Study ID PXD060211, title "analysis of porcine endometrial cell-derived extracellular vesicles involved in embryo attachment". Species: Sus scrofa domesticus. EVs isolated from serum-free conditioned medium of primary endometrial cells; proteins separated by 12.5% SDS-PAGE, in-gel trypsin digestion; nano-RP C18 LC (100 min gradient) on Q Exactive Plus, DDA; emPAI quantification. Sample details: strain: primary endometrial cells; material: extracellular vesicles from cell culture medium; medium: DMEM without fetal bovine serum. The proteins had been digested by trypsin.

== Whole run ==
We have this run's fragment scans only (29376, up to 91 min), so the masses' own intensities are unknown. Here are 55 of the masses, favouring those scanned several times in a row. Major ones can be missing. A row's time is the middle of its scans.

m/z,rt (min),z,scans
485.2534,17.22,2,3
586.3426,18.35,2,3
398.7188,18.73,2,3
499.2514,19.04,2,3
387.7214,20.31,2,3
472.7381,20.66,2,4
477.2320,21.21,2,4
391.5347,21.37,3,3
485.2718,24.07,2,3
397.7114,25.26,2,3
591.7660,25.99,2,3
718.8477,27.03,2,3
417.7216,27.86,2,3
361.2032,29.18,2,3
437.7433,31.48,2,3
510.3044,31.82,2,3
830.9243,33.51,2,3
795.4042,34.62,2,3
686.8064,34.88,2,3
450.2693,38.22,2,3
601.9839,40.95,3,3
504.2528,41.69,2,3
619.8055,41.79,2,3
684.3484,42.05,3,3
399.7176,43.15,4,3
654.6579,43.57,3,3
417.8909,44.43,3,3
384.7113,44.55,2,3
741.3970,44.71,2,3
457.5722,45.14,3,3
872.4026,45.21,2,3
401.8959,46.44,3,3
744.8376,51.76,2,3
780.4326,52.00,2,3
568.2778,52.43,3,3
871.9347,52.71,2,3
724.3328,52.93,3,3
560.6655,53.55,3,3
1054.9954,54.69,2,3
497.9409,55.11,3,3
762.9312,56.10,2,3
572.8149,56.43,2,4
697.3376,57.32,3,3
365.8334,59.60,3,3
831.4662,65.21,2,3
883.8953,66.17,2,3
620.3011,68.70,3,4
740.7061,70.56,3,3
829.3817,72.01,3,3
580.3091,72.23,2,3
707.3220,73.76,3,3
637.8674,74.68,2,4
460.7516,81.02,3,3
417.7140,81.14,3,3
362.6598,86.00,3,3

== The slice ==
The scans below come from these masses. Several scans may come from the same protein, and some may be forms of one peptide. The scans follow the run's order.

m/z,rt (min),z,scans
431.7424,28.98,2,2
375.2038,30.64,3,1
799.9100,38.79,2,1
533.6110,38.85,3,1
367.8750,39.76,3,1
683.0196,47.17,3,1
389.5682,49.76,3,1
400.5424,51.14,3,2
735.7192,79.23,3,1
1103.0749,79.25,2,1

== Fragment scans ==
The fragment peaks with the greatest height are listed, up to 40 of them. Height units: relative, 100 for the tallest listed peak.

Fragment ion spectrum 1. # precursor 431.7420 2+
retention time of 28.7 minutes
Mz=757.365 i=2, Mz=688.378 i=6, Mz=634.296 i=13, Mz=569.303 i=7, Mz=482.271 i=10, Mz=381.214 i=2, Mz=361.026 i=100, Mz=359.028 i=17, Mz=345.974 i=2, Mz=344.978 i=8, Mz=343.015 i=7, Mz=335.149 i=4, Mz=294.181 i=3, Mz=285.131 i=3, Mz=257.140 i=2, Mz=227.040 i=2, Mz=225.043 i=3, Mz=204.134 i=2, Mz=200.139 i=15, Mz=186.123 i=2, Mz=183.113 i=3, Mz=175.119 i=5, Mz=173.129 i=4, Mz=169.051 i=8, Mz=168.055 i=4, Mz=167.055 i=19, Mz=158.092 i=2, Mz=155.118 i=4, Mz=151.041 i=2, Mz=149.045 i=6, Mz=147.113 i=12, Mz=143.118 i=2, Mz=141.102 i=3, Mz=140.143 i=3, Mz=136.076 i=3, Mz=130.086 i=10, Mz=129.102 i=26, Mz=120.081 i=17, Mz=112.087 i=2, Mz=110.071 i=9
Best candidate: RLPDSFK (95%)
Peak identities: Imm-R-NH3 = 112.09; Imm-F = 120.08; y1-H2O = 129.10; y1-NH3 = 130.09; y1 = 147.11; y2 = 294.18; y3 = 381.21; b4 = 482.27; b5 = 569.30

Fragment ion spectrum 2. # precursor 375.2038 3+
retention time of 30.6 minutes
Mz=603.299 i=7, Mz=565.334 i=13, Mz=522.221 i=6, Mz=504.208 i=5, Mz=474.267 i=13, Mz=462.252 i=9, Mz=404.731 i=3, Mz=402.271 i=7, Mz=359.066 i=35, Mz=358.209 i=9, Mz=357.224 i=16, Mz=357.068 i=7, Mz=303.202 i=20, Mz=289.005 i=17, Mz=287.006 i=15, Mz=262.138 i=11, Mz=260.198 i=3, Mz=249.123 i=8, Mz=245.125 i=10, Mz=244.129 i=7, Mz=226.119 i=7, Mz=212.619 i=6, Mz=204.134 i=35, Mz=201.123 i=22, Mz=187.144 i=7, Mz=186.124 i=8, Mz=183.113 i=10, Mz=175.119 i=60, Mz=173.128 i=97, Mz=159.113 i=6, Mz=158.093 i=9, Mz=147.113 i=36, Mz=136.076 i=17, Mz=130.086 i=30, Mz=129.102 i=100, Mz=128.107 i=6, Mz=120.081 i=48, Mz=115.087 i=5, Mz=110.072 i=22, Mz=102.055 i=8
Best candidate: SLDDKYVVGK (99%)
Peak identities: y1-H2O = 129.10; y1-NH3 = 130.09; Imm-Y = 136.08; y1 = 147.11; a2 = 173.13; b2-H2O = 183.11; y2-H2O = 186.12; b2 = 201.12; y2 = 204.13; y3 = 303.20; y4 = 402.27; y7++ = 404.73; internal DDKY = 522.22; y5 = 565.33

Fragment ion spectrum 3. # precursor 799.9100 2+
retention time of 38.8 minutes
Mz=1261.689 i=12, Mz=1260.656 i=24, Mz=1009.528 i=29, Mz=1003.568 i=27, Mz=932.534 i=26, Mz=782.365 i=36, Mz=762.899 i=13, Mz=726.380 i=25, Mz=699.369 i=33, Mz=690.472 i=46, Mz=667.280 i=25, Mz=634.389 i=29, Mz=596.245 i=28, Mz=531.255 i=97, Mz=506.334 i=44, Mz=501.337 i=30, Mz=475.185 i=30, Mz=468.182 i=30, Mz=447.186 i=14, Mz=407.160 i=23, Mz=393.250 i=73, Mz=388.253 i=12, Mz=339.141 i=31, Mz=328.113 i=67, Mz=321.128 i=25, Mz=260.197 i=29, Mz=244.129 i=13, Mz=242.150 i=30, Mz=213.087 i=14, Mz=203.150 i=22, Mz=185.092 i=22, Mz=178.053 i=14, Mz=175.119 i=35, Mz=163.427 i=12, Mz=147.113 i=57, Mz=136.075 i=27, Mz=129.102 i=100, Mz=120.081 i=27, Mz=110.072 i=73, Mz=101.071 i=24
Best candidate: NSHEQASGSSILQLK (99%)
Peak identities: Imm-Q = 101.07; Imm-H = 110.07; y1-H2O = 129.10; y1 = 147.11; y2 = 260.20; b3-H2O = 321.13; b3 = 339.14; y3 = 388.25; b4 = 468.18; y4 = 501.34; b5 = 596.25; b6 = 667.28; y13++ = 699.37; y9 = 932.53; y10 = 1003.57; y12 = 1260.66

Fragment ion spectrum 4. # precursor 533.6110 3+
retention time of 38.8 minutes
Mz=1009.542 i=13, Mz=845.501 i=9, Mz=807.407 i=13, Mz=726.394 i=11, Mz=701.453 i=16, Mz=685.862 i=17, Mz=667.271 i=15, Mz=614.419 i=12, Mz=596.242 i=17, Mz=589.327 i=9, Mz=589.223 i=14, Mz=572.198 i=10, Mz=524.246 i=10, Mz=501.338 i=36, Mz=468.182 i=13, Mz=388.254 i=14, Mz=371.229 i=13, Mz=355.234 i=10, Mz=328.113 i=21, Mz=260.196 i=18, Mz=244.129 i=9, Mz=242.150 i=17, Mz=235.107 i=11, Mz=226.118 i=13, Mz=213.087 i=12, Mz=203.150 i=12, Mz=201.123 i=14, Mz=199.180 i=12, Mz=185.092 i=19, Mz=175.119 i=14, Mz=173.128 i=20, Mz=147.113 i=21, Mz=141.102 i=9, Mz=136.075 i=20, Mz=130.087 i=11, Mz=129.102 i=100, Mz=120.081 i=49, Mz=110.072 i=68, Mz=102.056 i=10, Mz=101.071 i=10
The same neutral mass as scan 3, at another charge and at about the same time. Recurring here: that scan's b4, b5, b6, y1, y2, y3 and y4.
Best candidate: NSHEQASGSSILQLK (99%)
Peak identities: Imm-Q = 101.07; Imm-E = 102.06; Imm-H = 110.07; y1-H2O = 129.10; y1-NH3 = 130.09; y1 = 147.11; y2 = 260.20; internal ILQ = 355.23; y3-NH3 = 371.23; y3 = 388.25; b4 = 468.18; y4 = 501.34; b5 = 596.24; y5 = 614.42; b6 = 667.27; y6 = 701.45; y8 = 845.50

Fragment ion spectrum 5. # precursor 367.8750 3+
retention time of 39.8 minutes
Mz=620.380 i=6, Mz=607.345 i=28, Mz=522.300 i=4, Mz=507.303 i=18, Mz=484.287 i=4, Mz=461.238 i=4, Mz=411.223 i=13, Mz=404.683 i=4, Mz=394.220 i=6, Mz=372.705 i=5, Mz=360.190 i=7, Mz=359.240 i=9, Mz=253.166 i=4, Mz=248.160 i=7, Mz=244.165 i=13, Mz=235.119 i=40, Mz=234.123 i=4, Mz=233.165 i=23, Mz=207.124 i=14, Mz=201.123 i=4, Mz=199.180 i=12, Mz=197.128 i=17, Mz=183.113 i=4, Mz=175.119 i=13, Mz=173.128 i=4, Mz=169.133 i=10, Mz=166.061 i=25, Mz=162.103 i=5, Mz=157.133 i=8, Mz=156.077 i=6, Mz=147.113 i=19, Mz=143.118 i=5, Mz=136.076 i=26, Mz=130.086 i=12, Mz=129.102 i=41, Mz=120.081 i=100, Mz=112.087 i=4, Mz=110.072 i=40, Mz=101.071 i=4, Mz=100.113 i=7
Best candidate: FLPHPVYTK (99%)
Peak identities: Imm-H = 110.07; Imm-F = 120.08; y1-H2O = 129.10; y1-NH3 = 130.09; Imm-Y = 136.08; y1 = 147.11; internal PV-CO = 169.13; internal PV = 197.13; internal PH-CO = 207.12; a2 = 233.17; internal PH = 235.12; y2 = 248.16; internal PVY = 360.19; y6++ = 372.71; y3 = 411.22; internal PVYT = 461.24; y5 = 607.35

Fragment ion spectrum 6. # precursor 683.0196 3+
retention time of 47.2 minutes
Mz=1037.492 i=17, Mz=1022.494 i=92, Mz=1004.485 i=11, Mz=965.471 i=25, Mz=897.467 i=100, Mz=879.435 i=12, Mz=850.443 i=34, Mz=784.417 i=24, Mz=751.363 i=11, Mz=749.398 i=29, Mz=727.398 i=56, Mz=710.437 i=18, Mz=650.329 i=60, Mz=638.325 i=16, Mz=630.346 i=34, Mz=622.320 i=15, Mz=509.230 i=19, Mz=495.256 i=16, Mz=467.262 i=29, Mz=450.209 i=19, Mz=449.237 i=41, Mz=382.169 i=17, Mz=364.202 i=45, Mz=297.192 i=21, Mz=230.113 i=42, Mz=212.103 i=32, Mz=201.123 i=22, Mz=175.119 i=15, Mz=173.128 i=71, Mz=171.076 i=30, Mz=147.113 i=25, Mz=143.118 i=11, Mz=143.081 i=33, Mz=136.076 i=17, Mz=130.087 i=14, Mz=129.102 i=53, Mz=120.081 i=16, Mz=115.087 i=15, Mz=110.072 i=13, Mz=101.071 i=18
Best candidate: GLTGAQGAP[Oxidation]GPGGIP[Oxidation]GPP[Oxidation]GAIEK (20%) / GLTGAQGAPGP[Oxidation]GGIP[Oxidation]GPP[Oxidation]GAIEK (15%)
Peak identities (best match): Imm-Q = 101.07; y1-H2O = 129.10; y1-NH3 = 130.09; a2 = 143.12; y1 = 147.11; internal GPG = 212.10; internal TGA = 230.11; y7++ = 364.20; internal P[Oxidation]GPGG = 382.17; y9++ = 449.24; internal P[Oxidation]GPGGI = 495.26; y6 = 630.35; b8-H2O = 638.33; y7 = 727.40; y8 = 784.42; y9 = 897.47; b13 = 1037.49

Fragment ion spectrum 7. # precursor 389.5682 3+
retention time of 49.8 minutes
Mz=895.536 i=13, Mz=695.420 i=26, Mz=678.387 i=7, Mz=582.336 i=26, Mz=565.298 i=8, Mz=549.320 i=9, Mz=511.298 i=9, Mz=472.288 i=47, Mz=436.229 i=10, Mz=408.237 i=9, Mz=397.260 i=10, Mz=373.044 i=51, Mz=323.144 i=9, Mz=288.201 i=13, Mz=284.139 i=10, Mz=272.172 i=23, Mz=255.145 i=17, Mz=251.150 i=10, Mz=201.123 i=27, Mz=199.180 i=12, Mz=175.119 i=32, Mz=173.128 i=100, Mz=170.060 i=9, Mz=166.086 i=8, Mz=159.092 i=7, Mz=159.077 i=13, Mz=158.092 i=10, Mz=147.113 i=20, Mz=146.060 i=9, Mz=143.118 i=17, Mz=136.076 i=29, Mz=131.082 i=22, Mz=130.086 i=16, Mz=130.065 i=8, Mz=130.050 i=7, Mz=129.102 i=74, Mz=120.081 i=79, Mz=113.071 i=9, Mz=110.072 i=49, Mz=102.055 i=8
Best candidate: ASISLLANHLK (99%)
Peak identities: Imm-H = 110.07; y1-H2O = 129.10; y1-NH3 = 130.09; a2 = 131.08; y1 = 147.11; b2 = 159.08; internal ANH = 323.14; y3 = 397.26; internal LANH = 436.23; y4 = 511.30; y5 = 582.34; y6-NH3 = 678.39; y6 = 695.42; y8 = 895.54

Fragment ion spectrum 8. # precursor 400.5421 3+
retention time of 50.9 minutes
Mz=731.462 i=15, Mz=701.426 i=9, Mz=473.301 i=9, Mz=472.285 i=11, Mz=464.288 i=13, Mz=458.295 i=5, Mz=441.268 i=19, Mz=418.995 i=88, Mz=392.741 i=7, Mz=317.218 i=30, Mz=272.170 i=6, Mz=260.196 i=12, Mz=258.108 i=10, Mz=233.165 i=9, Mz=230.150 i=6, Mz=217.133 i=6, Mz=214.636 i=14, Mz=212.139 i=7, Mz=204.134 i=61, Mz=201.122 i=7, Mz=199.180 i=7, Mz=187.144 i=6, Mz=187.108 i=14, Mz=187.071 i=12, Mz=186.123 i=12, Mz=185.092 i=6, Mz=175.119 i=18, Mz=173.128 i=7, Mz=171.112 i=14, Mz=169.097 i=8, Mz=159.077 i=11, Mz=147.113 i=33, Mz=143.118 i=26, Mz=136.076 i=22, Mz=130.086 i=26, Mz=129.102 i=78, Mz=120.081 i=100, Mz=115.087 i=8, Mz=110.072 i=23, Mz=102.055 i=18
Best candidate: M[Oxidation]KPFSEFLGK (90%)
Peak identities: Imm-E = 102.06; Imm-F = 120.08; y1-H2O = 129.10; y1-NH3 = 130.09; y1 = 147.11; y2-H2O = 186.12; y2-NH3 = 187.11; y2 = 204.13; b2-CH4SO = 212.14; y3 = 317.22; y4 = 464.29

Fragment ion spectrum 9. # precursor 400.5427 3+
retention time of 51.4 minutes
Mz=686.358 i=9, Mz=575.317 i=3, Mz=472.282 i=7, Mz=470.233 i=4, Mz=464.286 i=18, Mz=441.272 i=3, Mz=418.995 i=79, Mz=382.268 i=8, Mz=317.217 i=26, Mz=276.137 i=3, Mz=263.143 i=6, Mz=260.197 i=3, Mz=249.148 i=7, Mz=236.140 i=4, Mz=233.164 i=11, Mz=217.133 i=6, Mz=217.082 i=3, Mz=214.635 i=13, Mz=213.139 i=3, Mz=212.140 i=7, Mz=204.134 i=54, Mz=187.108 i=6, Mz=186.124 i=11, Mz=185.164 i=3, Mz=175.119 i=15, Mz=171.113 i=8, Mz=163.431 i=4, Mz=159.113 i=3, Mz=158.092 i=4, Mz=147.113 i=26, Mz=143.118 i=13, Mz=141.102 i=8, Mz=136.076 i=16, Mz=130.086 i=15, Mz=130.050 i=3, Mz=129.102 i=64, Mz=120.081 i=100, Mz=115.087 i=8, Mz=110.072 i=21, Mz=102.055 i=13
The same precursor as scan 8. The peaks in common include scan 8's y1, y2, y3 and y4.
Best candidate: M[Oxidation]KPFSEFLGK (99%)
Peak identities: Imm-E = 102.06; Imm-F = 120.08; y1-H2O = 129.10; y1-NH3 = 130.09; internal LG-CO = 143.12; y1 = 147.11; y3++ = 159.11; internal LG = 171.11; y2-H2O = 186.12; y2-NH3 = 187.11; y2 = 204.13; b2-CH4SO = 212.14; internal SE = 217.08; b2 = 276.14; y3 = 317.22; y4 = 464.29; y5-H2O = 575.32

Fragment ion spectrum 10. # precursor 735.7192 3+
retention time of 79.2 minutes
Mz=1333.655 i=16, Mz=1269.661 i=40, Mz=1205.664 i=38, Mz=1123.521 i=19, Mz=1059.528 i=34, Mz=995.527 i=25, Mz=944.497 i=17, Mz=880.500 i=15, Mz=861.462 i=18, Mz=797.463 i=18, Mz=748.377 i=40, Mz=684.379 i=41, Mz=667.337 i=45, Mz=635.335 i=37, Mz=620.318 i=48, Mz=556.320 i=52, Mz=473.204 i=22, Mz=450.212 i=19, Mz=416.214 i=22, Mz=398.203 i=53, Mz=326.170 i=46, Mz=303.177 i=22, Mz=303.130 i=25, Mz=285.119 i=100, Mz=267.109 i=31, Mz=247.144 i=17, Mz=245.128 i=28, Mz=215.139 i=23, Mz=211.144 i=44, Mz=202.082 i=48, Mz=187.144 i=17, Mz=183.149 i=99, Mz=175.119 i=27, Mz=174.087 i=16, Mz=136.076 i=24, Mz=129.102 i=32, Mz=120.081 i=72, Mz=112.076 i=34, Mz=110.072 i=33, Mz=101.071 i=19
Best candidate: NSTIVFPLPIDM[Oxidation]LQGIM[Oxidation]GAR (99%)
Peak identities: Imm-Q = 101.07; Imm-F = 120.08; a2 = 174.09; y1 = 175.12; internal PL-CO = 183.15; internal TI-CO = 187.14; b2 = 202.08; internal PL = 211.14; internal TI = 215.14; internal FP = 245.13; internal VF = 247.14; b3-H2O = 285.12; b3 = 303.13; y3 = 303.18; internal PID = 326.17; b4-H2O = 398.20; b4 = 416.21; y4 = 450.21; internal PIDM[Oxidation] = 473.20; y6-CH4SO = 556.32; y6 = 620.32; y12-CH4SO++ = 635.34; y12++ = 667.34; y7-CH4SO = 684.38; y7 = 748.38; y8-CH4SO = 797.46; y8 = 861.46; y9-CH4SO = 944.50; y10-CH4SO = 1059.53; y10 = 1123.52; y12-CH4SO = 1269.66; y12 = 1333.66

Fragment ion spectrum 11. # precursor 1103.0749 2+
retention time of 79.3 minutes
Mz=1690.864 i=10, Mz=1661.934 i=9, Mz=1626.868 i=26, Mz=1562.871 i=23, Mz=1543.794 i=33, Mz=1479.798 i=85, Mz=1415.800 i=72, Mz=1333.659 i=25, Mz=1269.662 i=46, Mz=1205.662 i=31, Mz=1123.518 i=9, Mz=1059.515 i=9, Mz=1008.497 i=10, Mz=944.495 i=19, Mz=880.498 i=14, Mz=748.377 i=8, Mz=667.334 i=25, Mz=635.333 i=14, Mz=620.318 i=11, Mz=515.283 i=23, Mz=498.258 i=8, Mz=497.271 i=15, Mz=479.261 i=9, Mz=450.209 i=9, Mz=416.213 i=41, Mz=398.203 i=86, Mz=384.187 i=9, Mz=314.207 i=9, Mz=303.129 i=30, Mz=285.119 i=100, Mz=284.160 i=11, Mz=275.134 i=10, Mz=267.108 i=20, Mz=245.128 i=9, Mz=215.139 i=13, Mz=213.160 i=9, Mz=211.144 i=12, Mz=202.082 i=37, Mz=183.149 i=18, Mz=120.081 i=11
The same neutral mass as scan 10, at another charge and at about the same time. Recurring here: scan 10's b3, b4, y4, y6, y7, y10, y12 and y12++.
Best candidate: NSTIVFPLPIDM[Oxidation]LQGIM[Oxidation]GAR (99%)
Peak identities: Imm-F = 120.08; internal PL-CO = 183.15; b2 = 202.08; internal PL = 211.14; internal IV = 213.16; internal TI = 215.14; internal FP = 245.13; a3 = 275.13; b3-H2O = 285.12; b3 = 303.13; internal TIV = 314.21; b4-H2O = 398.20; b4 = 416.21; y4 = 450.21; b5-H2O = 497.27; b5-NH3 = 498.26; b5 = 515.28; y6 = 620.32; y12-CH4SO++ = 635.33; y12++ = 667.33; y7 = 748.38; y9-CH4SO = 944.50; y9 = 1008.50; y10 = 1123.52; y12-CH4SO = 1269.66; y12 = 1333.66; y14-CH4SO = 1479.80; y14 = 1543.79; y15-CH4SO = 1626.87; y15 = 1690.86

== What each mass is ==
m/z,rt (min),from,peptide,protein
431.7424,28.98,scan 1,RLPDSFK,Erythrocyte band 7 integral membrane protein isoform a (K9J6J2)
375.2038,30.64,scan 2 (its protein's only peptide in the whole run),SLDDKYVVGK,PLSCR1 (rests on one peptide)
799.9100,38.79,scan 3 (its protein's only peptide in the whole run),NSHEQASGSSILQLK,Complement C1q and tumor necrosis factor-related protein 9A (A0A287AFE3) (rests on one peptide)
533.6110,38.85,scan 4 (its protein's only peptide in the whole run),NSHEQASGSSILQLK,Complement C1q and tumor necrosis factor-related protein 9A (A0A287AFE3) (rests on one peptide)
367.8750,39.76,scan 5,FLPHPVYTK,a variant or close relative of Glutathione S-transferase (A0A286ZNH2)
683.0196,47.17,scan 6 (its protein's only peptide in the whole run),GLTGAQGAP[Oxidation]GPGGIP[Oxidation]GPP[Oxidation]GAIEK (only a guess),"Complement C1q and tumor necrosis factor-related protein 9A (A0A287AFE3), if the peptide is right (rests on one peptide)"
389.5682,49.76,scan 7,ASISLLANHLK,APRT
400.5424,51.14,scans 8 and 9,M[Oxidation]KPFSEFLGK,Glutathione S-transferase (A0A286ZNH2)
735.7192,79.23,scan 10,NSTIVFPLPIDM[Oxidation]LQGIM[Oxidation]GAR,Erythrocyte band 7 integral membrane protein isoform a (K9J6J2)
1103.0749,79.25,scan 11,NSTIVFPLPIDM[Oxidation]LQGIM[Oxidation]GAR,Erythrocyte band 7 integral membrane protein isoform a (K9J6J2)

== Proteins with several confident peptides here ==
- Scans 1, 10 and 11: 2 peptides of Erythrocyte band 7 integral membrane protein isoform a (STOM_tv1, K9J6J2). These scans cover residues 14-20 and 264-283 of its 284 residues.
- Scans 5, 8 and 9: 2 peptides of Glutathione S-transferase (A0A286ZNH2) or of its close relatives.